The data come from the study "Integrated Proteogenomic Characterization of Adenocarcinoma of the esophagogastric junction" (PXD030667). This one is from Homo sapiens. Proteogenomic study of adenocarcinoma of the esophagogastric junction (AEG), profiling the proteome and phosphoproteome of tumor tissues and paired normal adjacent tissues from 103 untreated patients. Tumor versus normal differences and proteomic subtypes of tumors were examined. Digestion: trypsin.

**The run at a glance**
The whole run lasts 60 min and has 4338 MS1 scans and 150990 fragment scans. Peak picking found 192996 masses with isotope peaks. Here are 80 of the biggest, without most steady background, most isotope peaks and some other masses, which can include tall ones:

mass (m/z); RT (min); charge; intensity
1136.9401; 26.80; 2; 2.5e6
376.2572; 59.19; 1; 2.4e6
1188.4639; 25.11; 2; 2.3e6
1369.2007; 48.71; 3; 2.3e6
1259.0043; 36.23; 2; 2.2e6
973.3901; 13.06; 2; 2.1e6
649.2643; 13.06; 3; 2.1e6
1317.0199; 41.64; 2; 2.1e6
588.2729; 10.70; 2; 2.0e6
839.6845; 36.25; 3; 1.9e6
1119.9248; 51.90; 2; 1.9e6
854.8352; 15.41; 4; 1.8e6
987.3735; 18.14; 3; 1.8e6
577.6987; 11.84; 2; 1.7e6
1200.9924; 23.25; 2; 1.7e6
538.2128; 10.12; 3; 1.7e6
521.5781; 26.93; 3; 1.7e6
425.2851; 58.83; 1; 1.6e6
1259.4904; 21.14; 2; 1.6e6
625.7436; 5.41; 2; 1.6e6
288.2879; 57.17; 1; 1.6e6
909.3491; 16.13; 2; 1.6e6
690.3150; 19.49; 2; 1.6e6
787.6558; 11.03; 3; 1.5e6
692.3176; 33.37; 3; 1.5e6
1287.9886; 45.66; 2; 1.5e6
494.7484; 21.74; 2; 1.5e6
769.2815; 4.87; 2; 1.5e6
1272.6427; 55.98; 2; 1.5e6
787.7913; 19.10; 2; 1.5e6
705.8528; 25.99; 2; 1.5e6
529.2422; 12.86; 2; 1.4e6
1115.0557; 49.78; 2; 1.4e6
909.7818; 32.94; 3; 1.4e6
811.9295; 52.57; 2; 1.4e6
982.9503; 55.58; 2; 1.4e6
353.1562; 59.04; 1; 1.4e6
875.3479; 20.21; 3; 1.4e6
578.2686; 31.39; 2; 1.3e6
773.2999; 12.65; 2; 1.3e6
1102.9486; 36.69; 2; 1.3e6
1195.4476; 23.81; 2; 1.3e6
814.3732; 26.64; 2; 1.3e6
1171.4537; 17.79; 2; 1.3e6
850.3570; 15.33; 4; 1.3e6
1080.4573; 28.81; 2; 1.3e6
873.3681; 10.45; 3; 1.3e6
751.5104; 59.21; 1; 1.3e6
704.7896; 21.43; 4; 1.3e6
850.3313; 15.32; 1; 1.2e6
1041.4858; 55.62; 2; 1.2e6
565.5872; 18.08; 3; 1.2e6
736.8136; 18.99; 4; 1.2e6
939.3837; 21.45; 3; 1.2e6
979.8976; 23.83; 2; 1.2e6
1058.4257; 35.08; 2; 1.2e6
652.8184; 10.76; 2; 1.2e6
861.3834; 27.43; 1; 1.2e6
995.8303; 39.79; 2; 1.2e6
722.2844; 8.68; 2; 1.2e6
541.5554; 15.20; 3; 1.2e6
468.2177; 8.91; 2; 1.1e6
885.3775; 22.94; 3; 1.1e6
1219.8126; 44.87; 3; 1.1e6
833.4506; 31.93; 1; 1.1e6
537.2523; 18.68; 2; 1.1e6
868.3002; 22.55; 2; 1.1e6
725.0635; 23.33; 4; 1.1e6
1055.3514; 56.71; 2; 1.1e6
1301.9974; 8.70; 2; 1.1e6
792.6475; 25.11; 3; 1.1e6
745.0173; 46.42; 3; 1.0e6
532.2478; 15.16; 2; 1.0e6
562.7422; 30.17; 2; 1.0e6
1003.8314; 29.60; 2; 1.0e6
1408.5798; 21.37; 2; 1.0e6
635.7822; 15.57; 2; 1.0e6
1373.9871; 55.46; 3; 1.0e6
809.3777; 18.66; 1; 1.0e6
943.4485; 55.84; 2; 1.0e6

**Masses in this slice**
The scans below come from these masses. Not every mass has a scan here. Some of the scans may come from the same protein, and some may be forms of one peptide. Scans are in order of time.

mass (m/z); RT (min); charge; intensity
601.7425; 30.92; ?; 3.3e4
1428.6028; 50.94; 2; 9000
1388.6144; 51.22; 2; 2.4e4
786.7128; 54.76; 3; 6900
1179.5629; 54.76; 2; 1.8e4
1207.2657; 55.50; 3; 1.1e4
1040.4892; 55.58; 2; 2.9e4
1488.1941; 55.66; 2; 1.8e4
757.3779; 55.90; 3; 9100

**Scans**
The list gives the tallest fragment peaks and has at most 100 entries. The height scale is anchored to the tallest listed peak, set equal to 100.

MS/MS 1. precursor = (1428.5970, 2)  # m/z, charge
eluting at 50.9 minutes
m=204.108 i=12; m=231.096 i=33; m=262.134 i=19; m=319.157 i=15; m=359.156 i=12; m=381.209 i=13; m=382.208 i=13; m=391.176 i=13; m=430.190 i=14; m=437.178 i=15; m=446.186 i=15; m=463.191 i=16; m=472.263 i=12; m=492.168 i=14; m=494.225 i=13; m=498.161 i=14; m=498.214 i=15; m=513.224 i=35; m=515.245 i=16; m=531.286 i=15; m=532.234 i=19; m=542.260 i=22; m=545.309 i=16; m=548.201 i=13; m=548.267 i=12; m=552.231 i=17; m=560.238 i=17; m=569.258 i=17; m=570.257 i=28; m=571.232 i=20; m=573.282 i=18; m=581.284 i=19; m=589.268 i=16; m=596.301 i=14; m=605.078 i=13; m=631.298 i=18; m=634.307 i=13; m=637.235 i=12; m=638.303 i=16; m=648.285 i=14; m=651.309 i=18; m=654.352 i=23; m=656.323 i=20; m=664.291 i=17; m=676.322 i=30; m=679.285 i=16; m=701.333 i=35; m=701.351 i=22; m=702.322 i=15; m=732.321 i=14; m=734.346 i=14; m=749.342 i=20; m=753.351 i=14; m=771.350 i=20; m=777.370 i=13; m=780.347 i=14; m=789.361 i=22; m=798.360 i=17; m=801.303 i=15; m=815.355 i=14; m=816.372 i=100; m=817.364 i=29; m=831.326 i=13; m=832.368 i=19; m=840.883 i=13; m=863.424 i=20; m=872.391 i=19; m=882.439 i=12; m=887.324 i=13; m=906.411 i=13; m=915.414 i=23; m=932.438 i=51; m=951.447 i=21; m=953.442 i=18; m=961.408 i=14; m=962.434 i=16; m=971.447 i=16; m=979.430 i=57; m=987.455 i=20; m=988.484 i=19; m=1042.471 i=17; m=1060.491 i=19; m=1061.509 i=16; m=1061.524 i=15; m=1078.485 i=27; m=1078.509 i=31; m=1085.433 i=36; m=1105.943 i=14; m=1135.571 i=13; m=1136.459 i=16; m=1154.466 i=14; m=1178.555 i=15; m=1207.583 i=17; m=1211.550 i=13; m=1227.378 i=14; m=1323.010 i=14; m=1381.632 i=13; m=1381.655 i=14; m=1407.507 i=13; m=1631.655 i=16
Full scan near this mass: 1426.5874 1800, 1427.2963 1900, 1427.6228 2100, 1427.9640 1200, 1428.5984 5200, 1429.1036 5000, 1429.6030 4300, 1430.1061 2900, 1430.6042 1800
Potential peptides:
- TEATQGLDYVPSAGTIS(ph)PTSS(ph)LEEDK, probability 70%
- TEATQGLDYVPSAGTIS(ph)PTS(ph)SLEEDK, probability 10%
- TEATQGLDYVPS(ph)AGTISPTSS(ph)LEEDK, probability 5%
- something else, probability 15%
Protein: Microtubule-associated protein 1A (MAP1A, P78559)
Matched peaks, assuming the first: 262.134 [y2 +DK], 391.176 [y3 +E], 887.324 [y7], 1085.433 [y9 +PT], 231.096 [b2 +TE], 701.351 [b7], 816.372 [b8 +D], 979.430 [b9 +Y], 1078.509 [b10 +V], 702.322 [y6-H3PO4], 789.361 [y7-H3PO4], 987.455 [y9-H3PO4], 1154.466 [y10-H3PO4], 840.883 [y16-H3PO4^2], 1178.555 [y22-H3PO4^2], 513.224 [b5-H2O], 570.257 [b6-H2O], 571.232 [b6-NH3], 798.360 [b8-H2O], 961.408 [b9-H2O], 1060.491 [b10-H2O], 430.190 [internal EATQ]

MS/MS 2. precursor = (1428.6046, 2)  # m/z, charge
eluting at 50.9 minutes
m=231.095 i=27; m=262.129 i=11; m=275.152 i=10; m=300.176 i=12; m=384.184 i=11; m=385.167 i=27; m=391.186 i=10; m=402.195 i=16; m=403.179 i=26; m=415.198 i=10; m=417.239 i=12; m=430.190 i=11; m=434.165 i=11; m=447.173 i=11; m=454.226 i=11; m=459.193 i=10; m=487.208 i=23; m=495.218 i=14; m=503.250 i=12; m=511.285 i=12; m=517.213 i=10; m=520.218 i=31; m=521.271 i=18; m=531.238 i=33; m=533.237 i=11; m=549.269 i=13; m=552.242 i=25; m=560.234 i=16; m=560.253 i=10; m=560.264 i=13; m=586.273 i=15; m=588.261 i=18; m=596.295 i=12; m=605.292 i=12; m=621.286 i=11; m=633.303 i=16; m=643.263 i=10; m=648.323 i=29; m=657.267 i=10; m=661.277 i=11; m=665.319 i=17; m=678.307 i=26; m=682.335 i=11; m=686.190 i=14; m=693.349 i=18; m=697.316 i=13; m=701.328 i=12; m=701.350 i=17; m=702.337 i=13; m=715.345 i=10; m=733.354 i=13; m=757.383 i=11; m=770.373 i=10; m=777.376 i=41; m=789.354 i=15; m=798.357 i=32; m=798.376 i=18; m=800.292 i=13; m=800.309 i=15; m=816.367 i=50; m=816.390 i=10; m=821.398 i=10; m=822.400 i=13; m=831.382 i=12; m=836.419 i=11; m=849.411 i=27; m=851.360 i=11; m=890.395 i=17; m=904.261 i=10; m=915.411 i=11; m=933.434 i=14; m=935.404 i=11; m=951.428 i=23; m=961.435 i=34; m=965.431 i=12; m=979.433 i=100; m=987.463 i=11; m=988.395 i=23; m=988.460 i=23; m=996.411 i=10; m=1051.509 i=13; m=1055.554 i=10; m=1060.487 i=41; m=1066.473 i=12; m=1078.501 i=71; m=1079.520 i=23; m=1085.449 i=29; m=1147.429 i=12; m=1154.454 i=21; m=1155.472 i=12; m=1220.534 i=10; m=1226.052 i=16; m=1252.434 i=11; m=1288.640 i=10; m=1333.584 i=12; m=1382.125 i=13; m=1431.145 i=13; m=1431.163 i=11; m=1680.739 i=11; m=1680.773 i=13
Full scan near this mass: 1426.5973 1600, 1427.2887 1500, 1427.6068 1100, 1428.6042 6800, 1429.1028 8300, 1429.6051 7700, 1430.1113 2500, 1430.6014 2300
Potential peptides:
- TEATQGLDYVPSAGTIS(ph)PTSS(ph)LEEDK, probability 90%
- TEATQGLDYVPSAGTIS(ph)PTS(ph)SLEEDK, probability 10%
Protein: Microtubule-associated protein 1A (MAP1A, P78559)
Matched peaks, assuming the first: 391.186 [y3 +EDK], 520.218 [y4 +E], 633.303 [y5 +L], 800.309 [y6 +S(ph)], 988.395 [y8 +TS], 1085.449 [y9 +P], 1252.434 [y10 +S(ph)], 231.095 [b2 +TE], 403.179 [b4 +AT], 531.238 [b5 +Q], 588.261 [b6 +G], 701.350 [b7 +L], 816.367 [b8 +D], 979.433 [b9 +Y], 1078.501 [b10 +V], 702.337 [y6-H3PO4], 789.354 [y7-H3PO4], 890.395 [y8-H3PO4], 987.463 [y9-H3PO4], 1154.454 [y10-H3PO4], 1680.739 [y16-H3PO4], 385.167 [b4-H2O], 798.357 [b8-H2O], 961.435 [b9-H2O], 1060.487 [b10-H2O], 560.264 [a6], 430.190 [internal EATQ]

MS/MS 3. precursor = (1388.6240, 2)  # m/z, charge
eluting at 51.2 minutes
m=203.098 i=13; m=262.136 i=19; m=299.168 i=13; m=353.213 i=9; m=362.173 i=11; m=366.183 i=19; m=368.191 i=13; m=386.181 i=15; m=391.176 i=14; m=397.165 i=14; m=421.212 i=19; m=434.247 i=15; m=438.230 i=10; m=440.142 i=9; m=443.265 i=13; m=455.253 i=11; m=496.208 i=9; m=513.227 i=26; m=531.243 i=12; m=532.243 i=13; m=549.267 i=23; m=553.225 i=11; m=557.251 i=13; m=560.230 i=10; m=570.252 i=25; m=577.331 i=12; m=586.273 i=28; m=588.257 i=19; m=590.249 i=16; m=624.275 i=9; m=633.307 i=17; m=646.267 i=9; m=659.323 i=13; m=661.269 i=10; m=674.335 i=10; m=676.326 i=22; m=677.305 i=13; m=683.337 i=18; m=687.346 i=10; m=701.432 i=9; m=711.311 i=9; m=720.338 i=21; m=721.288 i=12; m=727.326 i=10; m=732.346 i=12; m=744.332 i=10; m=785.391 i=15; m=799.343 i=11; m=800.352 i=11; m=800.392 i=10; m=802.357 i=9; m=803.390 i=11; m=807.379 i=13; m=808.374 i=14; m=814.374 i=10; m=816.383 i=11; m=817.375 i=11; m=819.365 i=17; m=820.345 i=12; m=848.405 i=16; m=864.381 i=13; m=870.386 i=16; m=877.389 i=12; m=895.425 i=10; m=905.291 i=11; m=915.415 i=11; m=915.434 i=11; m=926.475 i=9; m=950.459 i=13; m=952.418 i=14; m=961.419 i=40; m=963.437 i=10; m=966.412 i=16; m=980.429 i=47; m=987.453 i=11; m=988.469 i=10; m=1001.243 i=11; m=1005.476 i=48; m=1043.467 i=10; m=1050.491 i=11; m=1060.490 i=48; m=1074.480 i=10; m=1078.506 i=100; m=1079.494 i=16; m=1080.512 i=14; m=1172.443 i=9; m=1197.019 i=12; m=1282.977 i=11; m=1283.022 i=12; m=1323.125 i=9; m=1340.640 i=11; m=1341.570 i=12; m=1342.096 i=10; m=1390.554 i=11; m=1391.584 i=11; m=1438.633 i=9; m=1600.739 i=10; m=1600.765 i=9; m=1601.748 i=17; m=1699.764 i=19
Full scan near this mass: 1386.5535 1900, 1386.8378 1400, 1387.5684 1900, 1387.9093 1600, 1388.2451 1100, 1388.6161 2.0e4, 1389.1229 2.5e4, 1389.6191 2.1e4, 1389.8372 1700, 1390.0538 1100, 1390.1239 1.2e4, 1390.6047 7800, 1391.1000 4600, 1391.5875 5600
Against scan 2, this peptide measures about 79.96 Da lighter. Recurring here: that scan's b5, b6, b8, b10, y3 and y5. Moved by the same mass: that scan's y6 to 720.338, y9 to 1005.476.
Potential peptides:
- TEATQGLDYVPSAGTIS(ph)PTSSLEEDK, probability 80%
- TEATQGLDYVPS(ph)AGTISPTSSLEEDK, probability 5%
- something else, probability 15%
Protein: Microtubule-associated protein 1A (MAP1A, P78559)
Matched peaks, assuming the first: 262.136 [y2 +DK], 391.176 [y3 +E], 633.307 [y5 +LE], 720.338 [y6 +S], 807.379 [y7 +S], 1005.476 [y9 +PT], 531.243 [b5], 588.257 [b6 +G], 816.383 [b8 +LD], 1078.506 [b10 +YV], 987.453 [y9-H2O], 1074.480 [y10-H3PO4], 1600.765 [y16-H3PO4], 513.227 [b5-H2O], 570.252 [b6-H2O], 683.337 [b7-H2O], 799.343 [b8-NH3], 961.419 [b9-H2O], 1060.490 [b10-H2O]

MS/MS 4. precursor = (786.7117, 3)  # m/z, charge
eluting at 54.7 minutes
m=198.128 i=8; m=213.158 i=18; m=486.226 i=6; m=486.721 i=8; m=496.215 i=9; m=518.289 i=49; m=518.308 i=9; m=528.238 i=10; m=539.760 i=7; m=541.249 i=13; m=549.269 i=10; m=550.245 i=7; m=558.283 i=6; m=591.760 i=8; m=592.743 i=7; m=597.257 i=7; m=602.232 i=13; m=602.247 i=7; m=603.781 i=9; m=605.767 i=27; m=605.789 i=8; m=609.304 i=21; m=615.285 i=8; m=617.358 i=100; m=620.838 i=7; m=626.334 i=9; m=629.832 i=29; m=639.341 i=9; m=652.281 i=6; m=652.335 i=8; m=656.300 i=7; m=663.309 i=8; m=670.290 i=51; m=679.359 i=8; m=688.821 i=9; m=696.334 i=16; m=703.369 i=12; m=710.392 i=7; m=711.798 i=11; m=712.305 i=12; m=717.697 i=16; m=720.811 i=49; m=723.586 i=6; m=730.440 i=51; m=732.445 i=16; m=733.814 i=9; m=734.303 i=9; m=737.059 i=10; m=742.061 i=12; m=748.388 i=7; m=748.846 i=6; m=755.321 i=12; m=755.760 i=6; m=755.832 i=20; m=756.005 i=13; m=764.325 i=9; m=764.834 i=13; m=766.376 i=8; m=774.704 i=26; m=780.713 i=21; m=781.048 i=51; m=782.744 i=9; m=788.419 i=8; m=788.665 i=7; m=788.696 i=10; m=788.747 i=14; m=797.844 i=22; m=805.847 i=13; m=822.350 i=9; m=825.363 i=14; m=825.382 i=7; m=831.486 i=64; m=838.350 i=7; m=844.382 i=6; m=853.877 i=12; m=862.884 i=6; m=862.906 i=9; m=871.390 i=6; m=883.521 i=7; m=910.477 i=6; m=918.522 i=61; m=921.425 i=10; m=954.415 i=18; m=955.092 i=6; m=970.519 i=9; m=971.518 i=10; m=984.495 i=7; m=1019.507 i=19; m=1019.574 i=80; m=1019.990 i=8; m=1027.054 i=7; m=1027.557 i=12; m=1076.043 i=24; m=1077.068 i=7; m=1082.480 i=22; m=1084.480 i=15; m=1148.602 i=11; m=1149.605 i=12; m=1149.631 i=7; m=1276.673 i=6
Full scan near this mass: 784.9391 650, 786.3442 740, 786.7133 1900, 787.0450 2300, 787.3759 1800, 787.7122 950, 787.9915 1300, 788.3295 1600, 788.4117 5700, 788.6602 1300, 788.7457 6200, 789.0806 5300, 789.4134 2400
Potential peptides:
- KS(ph)SLLSEEQQETSTLVETIR, probability 65%
- KSS(ph)LLSEEQQETSTLVETIR, probability 30%
Protein: DENN domain-containing protein 4C (DENND4C, Q5VZ89)
Matched peaks, assuming the first: 518.289 [y4], 617.358 [y5 +V], 730.440 [y6 +L], 831.486 [y7 +T], 918.522 [y8 +S], 1019.574 [y9 +T], 1148.602 [y10 +E], 1276.673 [y11 +Q], 496.215 [b4], 609.304 [b5 +L], 696.334 [b6 +S], 825.382 [b7 +E], 954.415 [b8 +E], 1082.480 [b9 +Q], 605.767 [b10^2 +Q], 670.290 [b11^2 +E], 720.811 [b12^2 +T], 764.325 [b13^2 +S], 871.390 [b15^2 +TL], 629.832 [y11-H2O^2], 984.495 [b9-H3PO4], 597.257 [b10-NH3^2], 711.798 [b12-H2O^2], 712.305 [b12-NH3^2], 755.321 [b13-H2O^2], 755.832 [b13-NH3^2], 805.847 [b14-H2O^2], 862.884 [b15-NH3^2], 780.713 [p-H2O^3], 781.048 [p-NH3^3], 213.158 [internal LV], 764.834 [b13^2+i], 1149.605 [y10+i]

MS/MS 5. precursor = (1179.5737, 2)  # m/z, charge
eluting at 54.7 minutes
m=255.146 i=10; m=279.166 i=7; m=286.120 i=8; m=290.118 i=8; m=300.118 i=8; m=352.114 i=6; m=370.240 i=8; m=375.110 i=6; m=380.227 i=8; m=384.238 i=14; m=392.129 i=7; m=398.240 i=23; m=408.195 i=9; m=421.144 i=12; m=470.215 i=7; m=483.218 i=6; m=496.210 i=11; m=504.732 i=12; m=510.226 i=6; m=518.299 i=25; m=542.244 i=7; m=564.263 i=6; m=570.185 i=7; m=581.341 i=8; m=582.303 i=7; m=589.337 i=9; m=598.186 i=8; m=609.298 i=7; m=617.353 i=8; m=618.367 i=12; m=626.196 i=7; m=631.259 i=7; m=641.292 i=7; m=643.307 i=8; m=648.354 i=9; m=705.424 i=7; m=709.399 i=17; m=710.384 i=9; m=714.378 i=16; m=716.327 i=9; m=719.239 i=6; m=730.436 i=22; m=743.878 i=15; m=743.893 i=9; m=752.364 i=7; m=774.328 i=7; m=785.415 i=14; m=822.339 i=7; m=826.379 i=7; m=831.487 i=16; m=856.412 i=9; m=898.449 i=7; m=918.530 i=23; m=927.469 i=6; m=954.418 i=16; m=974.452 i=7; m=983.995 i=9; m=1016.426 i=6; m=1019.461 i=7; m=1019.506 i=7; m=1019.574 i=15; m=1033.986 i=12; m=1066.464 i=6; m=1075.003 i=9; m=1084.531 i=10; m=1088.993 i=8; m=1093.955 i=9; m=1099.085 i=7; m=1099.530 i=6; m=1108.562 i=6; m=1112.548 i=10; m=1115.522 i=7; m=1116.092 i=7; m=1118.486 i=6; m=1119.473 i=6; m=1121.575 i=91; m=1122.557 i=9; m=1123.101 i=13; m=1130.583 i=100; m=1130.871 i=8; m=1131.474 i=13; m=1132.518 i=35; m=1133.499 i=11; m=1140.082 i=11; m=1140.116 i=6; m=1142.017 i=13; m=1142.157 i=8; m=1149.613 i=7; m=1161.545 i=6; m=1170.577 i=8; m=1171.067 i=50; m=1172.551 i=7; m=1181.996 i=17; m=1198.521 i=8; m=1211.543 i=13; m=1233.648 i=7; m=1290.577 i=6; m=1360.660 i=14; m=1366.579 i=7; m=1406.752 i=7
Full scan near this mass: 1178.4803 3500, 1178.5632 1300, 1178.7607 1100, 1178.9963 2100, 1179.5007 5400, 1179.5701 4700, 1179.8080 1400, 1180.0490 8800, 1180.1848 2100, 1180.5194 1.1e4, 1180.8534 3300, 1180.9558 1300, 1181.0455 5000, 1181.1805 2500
Potential peptides:
- KS(ph)SLLSEEQQETSTLVETIR, probability 55%
- KSS(ph)LLSEEQQETSTLVETIR, probability 40%
Protein: DENN domain-containing protein 4C (DENND4C, Q5VZ89)
Matched peaks, assuming the first: 518.299 [y4], 617.353 [y5 +V], 730.436 [y6 +L], 831.487 [y7 +T], 918.530 [y8 +S], 1019.574 [y9 +T], 1115.522 [y19^2], 496.210 [b4], 609.298 [b5 +L], 954.418 [b8 +SEE], 398.240 [b4-H3PO4], 1112.548 [b10-H3PO4], 1130.583 [p-H3PO4^2], 1170.577 [p-H2O^2], 1171.067 [p-NH3^2]

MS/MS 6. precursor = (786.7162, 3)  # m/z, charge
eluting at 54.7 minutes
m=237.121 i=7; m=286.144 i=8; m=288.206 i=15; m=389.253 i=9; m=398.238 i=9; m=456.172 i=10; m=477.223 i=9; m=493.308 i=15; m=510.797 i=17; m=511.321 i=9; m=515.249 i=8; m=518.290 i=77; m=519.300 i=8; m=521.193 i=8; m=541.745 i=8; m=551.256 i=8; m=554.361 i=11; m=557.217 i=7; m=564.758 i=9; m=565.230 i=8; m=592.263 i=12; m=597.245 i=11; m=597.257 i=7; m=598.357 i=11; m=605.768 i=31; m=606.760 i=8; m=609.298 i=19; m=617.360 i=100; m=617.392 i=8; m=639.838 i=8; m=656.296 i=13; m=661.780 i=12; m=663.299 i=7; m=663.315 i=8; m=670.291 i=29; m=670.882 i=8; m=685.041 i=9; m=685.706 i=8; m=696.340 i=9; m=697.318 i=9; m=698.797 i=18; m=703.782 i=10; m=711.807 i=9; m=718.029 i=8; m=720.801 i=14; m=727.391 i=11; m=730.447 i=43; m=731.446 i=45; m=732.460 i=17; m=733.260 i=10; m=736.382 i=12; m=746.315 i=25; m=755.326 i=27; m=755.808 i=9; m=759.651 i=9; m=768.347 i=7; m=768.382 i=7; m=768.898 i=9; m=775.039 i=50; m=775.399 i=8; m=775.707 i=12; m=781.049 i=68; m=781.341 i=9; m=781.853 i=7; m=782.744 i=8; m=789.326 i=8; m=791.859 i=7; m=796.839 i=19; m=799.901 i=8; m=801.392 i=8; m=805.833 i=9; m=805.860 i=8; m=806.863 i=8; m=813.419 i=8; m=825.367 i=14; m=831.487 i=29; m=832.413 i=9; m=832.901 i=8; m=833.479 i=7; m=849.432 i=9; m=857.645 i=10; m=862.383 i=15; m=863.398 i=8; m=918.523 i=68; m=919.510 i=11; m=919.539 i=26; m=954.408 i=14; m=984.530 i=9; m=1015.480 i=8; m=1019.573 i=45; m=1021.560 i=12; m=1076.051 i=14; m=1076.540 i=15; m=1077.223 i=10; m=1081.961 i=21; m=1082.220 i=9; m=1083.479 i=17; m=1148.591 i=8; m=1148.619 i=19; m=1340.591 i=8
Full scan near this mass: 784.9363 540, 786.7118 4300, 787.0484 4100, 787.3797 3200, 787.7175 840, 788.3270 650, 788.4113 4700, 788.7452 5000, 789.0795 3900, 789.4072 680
Potential peptides:
- KSS(ph)LLSEEQQETSTLVETIR, probability 50%
- KS(ph)SLLSEEQQETSTLVETIR, probability 45%
Protein: DENN domain-containing protein 4C (DENND4C, Q5VZ89)
Matched peaks, assuming the first: 288.206 [y2 +IR], 389.253 [y3 +T], 518.290 [y4 +E], 617.360 [y5 +V], 730.447 [y6 +L], 831.487 [y7 +T], 918.523 [y8 +S], 1019.573 [y9 +T], 1148.619 [y10 +E], 609.298 [b5], 696.340 [b6 +S], 825.367 [b7 +E], 954.408 [b8 +E], 541.745 [b9^2 +Q], 605.768 [b10^2 +Q], 670.291 [b11^2 +E], 398.238 [b4-H3PO4], 511.321 [b5-H3PO4], 592.263 [b5-NH3], 598.357 [b6-H3PO4], 727.391 [b7-H3PO4], 597.257 [b10-NH3^2], 661.780 [b11-NH3^2], 711.807 [b12-H2O^2], 755.326 [b13-H2O^2], 755.808 [b13-NH3^2], 805.860 [b14-H2O^2], 862.383 [b15-H2O^2], 781.049 [p-NH3^3]

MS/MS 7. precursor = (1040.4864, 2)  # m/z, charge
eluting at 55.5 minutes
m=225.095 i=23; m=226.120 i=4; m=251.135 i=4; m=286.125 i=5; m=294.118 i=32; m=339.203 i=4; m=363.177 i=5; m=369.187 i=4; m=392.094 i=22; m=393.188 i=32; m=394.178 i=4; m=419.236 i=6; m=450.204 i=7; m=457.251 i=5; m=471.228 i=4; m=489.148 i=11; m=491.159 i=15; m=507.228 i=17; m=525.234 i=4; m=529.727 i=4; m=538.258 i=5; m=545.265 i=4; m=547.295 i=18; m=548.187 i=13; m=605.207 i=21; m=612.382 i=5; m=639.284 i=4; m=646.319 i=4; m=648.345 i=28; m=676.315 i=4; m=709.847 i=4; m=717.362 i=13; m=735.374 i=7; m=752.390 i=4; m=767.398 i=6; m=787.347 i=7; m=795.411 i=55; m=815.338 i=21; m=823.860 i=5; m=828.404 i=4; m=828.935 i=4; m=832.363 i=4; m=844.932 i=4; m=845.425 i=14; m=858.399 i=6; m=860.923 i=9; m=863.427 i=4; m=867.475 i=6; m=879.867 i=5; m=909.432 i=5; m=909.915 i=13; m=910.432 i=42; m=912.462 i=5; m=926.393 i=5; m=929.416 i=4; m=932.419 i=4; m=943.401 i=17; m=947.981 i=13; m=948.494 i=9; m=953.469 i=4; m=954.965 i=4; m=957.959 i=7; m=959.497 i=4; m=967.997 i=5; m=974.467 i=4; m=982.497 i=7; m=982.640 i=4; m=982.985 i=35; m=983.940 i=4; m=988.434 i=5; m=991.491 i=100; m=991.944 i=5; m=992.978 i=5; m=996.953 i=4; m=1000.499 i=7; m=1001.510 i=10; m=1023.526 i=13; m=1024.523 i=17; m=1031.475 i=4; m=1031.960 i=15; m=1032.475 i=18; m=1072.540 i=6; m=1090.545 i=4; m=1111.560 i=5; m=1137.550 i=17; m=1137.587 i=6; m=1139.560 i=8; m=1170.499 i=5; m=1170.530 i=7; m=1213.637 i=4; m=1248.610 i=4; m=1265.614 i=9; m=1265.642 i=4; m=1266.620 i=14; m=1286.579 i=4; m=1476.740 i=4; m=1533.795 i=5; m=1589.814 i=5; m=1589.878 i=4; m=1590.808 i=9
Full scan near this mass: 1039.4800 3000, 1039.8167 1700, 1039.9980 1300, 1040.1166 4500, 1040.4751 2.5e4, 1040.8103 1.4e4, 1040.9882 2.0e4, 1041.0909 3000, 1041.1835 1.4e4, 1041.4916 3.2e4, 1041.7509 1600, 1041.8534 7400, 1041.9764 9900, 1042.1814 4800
Potential peptides:
- SHS(ph)VGGPLQNIDFTQRPF, probability 99%
Protein: DENN domain-containing protein 4C (DENND4C, Q5VZ89)
Matched peaks: 419.236 [y3 +RPF], 547.295 [y4 +Q], 648.345 [y5 +T], 795.411 [y6 +F], 910.432 [y7 +D], 1023.526 [y8 +I], 1137.587 [y9 +N], 1265.614 [y10 +Q], 1589.814 [y14], 844.932 [y15^2 +V], 996.953 [y17^2 +HS(ph)], 225.095 [b2 +SH], 392.094 [b3 +S(ph)], 491.159 [b4 +V], 548.187 [b5 +G], 605.207 [b6 +G], 815.338 [b8 +PL], 943.401 [b9 +Q], 1170.530 [b11 +NI], 909.432 [b16^2], 957.959 [b17^2 +P], 1248.610 [y10-NH3], 947.981 [y17-H3PO4^2], 294.118 [b3-H3PO4], 393.188 [b4-H3PO4], 450.204 [b5-H3PO4], 507.228 [b6-H3PO4], 717.362 [b8-H3PO4], 845.425 [b9-H3PO4], 926.393 [b9-NH3], 1072.540 [b11-H3PO4], 787.347 [a8], 991.491 [p-H3PO4^2], 1031.475 [p-H2O^2], 1031.960 [p-NH3^2], 339.203 [internal PLQ], 1024.523 [y8+i], 1590.808 [y14+i]

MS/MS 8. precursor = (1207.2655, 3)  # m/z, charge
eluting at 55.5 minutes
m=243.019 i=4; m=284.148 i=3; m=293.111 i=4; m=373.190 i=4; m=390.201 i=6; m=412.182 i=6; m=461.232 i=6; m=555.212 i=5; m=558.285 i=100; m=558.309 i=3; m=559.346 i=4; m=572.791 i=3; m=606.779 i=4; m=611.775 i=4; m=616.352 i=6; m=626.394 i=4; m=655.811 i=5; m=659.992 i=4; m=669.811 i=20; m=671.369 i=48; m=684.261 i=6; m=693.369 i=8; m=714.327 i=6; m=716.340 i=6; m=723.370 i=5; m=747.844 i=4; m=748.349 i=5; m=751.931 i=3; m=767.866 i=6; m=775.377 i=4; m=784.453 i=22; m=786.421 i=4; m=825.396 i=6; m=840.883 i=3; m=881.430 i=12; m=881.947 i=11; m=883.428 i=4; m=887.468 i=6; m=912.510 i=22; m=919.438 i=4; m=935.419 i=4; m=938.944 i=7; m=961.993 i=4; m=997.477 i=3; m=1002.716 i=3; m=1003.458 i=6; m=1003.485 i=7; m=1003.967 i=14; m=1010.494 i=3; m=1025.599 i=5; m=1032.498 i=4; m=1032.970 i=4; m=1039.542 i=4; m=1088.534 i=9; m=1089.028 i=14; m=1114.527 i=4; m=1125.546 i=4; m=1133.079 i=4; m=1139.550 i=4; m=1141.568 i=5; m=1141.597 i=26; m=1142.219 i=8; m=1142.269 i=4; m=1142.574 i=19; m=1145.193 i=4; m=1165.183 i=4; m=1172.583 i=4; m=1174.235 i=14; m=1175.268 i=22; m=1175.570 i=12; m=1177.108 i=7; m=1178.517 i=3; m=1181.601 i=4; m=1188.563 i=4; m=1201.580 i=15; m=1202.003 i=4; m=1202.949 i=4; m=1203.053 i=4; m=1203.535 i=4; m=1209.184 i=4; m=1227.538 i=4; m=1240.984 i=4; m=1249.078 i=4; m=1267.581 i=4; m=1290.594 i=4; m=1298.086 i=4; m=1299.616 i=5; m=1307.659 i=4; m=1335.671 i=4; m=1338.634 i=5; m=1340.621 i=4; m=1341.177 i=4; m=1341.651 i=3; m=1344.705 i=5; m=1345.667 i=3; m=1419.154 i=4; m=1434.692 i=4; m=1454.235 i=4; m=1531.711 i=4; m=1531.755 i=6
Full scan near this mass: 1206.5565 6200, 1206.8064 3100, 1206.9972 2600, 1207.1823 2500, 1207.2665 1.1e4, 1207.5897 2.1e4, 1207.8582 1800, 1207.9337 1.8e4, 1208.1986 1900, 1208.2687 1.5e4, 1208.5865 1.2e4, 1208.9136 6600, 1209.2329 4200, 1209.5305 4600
Potential peptides:
- VPPPRS(ph)PQAQEAPVNIDEGLTGC(cam)TIQLLPAQDK, probability 99%
Protein: Microtubule-associated protein 1A (MAP1A, P78559)
Matched peaks: 390.201 [y3 +QDK], 461.232 [y4 +A], 558.285 [y5 +P], 671.369 [y6 +L], 784.453 [y7 +L], 912.510 [y8 +Q], 1025.599 [y9 +I], 1141.597 [y21^2], 1177.108 [y22^2 +A], 1341.177 [y25^2 +AQE], 1174.235 [y32^3], 714.327 [b6], 1010.494 [b9 +PQA], 1267.581 [b11 +QE], 1338.634 [b12 +A], 669.811 [b12^2], 767.866 [b14^2 +PV], 881.430 [b16^2 +NI], 938.944 [b17^2 +D], 1003.485 [b18^2 +E], 1088.534 [b20^2 +GL], 1298.086 [b24^2], 1531.755 [b28^2], 1133.079 [y21-NH3^2], 616.352 [b6-H3PO4], 1039.542 [b20-H3PO4^2], 1201.580 [p-NH3^3], 412.182 [internal PAQD], 1089.028 [b20^2+i]

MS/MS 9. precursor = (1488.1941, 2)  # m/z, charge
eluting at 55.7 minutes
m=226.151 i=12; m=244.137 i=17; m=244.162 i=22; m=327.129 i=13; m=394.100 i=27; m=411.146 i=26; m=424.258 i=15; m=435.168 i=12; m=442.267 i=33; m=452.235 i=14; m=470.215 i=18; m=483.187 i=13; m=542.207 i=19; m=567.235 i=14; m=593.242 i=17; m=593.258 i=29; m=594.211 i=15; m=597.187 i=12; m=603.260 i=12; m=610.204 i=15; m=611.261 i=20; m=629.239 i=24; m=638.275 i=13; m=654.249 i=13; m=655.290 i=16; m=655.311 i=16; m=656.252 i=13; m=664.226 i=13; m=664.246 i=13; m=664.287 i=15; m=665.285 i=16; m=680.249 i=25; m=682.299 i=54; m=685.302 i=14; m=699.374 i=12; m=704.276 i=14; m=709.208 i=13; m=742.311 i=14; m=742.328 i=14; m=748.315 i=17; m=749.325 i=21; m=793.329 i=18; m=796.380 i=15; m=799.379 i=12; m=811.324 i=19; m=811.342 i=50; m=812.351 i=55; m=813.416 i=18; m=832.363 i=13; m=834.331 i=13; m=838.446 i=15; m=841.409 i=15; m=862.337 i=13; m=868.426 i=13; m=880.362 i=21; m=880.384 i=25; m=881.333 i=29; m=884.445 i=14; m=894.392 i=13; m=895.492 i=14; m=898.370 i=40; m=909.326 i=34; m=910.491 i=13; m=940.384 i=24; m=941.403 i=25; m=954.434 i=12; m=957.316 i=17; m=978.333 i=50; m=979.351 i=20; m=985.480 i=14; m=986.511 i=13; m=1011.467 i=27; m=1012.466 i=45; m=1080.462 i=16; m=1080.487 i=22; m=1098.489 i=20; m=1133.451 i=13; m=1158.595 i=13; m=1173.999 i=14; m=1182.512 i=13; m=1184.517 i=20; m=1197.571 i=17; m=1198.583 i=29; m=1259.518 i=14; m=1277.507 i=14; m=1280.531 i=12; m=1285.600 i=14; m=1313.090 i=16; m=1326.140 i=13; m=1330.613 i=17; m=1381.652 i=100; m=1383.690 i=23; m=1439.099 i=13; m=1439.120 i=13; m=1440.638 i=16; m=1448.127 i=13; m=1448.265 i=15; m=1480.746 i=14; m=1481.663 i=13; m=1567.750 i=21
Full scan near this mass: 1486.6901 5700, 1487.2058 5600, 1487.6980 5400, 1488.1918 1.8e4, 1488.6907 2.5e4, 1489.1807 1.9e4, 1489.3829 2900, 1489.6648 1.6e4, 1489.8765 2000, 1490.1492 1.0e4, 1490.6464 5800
Potential peptides:
- S(ph)LSPEDAESLSVLSVPSPDTANQEPTPK, probability 80%
- SLS(ph)PEDAESLSVLSVPSPDTANQEPTPK, probability 20%
Protein: Microtubule-associated protein 1A (MAP1A, P78559)
Matched peaks, assuming the first: 244.162 [y2 +PK], 442.267 [y4 +PT], 699.374 [y6 +QE], 813.416 [y7 +N], 884.445 [y8 +A], 985.480 [y9 +T], 1197.571 [y11 +PD], 1381.652 [y13 +PS], 1480.746 [y14 +V], 1567.750 [y15 +S], 594.211 [b5], 909.326 [b8 +DAE], 424.258 [y4-H2O], 796.380 [y7-NH3], 611.261 [b6-H3PO4], 682.299 [b7-H3PO4], 811.342 [b8-H3PO4], 898.370 [b9-H3PO4], 978.333 [b9-H2O], 1011.467 [b10-H3PO4], 1098.489 [b11-H3PO4], 1277.507 [b12-H2O], 542.207 [internal PEDAE], 629.239 [internal PEDAES]

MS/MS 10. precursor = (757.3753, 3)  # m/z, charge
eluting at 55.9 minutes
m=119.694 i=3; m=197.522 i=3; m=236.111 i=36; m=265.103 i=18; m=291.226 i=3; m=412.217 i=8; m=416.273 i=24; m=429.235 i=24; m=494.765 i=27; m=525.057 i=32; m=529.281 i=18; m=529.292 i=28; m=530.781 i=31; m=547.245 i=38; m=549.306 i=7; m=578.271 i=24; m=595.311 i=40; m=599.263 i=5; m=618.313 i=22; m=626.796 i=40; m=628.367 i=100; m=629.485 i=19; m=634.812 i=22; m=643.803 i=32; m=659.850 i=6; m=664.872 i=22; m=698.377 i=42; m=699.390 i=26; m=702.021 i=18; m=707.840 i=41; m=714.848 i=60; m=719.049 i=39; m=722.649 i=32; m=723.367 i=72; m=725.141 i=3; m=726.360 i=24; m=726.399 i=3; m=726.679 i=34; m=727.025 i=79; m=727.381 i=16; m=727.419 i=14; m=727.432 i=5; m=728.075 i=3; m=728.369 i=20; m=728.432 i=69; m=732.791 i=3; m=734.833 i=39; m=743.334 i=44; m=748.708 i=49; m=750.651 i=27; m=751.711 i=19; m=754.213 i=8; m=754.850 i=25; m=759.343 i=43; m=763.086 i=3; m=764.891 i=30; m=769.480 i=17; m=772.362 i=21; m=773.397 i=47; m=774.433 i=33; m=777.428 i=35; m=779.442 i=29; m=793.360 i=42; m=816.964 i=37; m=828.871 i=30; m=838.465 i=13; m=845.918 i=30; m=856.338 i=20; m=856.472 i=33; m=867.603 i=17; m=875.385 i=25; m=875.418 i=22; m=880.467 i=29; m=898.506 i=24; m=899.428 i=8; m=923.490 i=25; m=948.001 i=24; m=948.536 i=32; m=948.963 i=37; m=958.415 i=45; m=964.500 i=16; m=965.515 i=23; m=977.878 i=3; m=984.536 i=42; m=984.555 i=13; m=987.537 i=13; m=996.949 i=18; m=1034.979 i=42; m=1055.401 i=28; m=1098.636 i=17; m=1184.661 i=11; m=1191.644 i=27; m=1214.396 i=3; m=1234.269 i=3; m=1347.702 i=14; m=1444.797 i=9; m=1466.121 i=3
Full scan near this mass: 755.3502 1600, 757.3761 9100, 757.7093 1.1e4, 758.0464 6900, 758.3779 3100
Potential peptides:
- HGISTVS(ph)LPNSLQEVVDPLGK, probability 45%
- something else, probability 55%
Protein: DENN domain-containing protein 4C (DENND4C, Q5VZ89), if the peptide is right
Matched peaks: 529.292 [y5], 628.367 [y6 +V], 727.432 [y7 +V], 856.472 [y8 +E], 984.536 [y9 +Q], 549.306 [y10^2 +L], 1184.661 [y11 +S], 698.377 [y13^2 +PN], 595.311 [b6], 875.418 [b8 +S(ph)L], 643.803 [b12^2], 707.840 [b13^2 +Q], 772.362 [b14^2 +E], 838.465 [y8-H2O], 777.428 [b8-H3PO4], 494.765 [b10-H3PO4^2], 578.271 [b11-H2O^2], 634.812 [b12-H2O^2], 723.367 [b14-H3PO4^2], 751.711 [p-NH3^3], 412.217 [internal LPNS]

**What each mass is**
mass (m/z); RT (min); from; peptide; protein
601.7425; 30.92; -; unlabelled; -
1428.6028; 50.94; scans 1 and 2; TEATQGLDYVPSAGTIS(ph)PTSS(ph)LEEDK (site uncertain); MAP1A
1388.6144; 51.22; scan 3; TEATQGLDYVPSAGTIS(ph)PTSSLEEDK (site uncertain); MAP1A
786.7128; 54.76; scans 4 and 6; KS(ph)SLLSEEQQETSTLVETIR (site uncertain); DENND4C
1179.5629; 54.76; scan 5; KS(ph)SLLSEEQQETSTLVETIR (site uncertain); DENND4C
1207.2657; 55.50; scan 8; VPPPRS(ph)PQAQEAPVNIDEGLTGC(cam)TIQLLPAQDK; MAP1A
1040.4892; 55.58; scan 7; SHS(ph)VGGPLQNIDFTQRPF; DENND4C
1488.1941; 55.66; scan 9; S(ph)LSPEDAESLSVLSVPSPDTANQEPTPK (site uncertain); MAP1A
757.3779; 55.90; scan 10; HGISTVS(ph)LPNSLQEVVDPLGK (only a guess); DENND4C, if the peptide is right

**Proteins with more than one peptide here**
- Scans 1, 2, 3, 8 and 9: 3 peptides of Microtubule-associated protein 1A (MAP1A, P78559). These scans cover residues 880-905, 1064-1096 and 1144-1171 of its 2803 residues.
- Scans 4, 5, 6 and 7: 2 peptides of DENN domain-containing protein 4C (DENND4C, Q5VZ89). These scans cover residues 1638-1655 and 1797-1816 of its 1909 residues. Scan 10 may belong here too.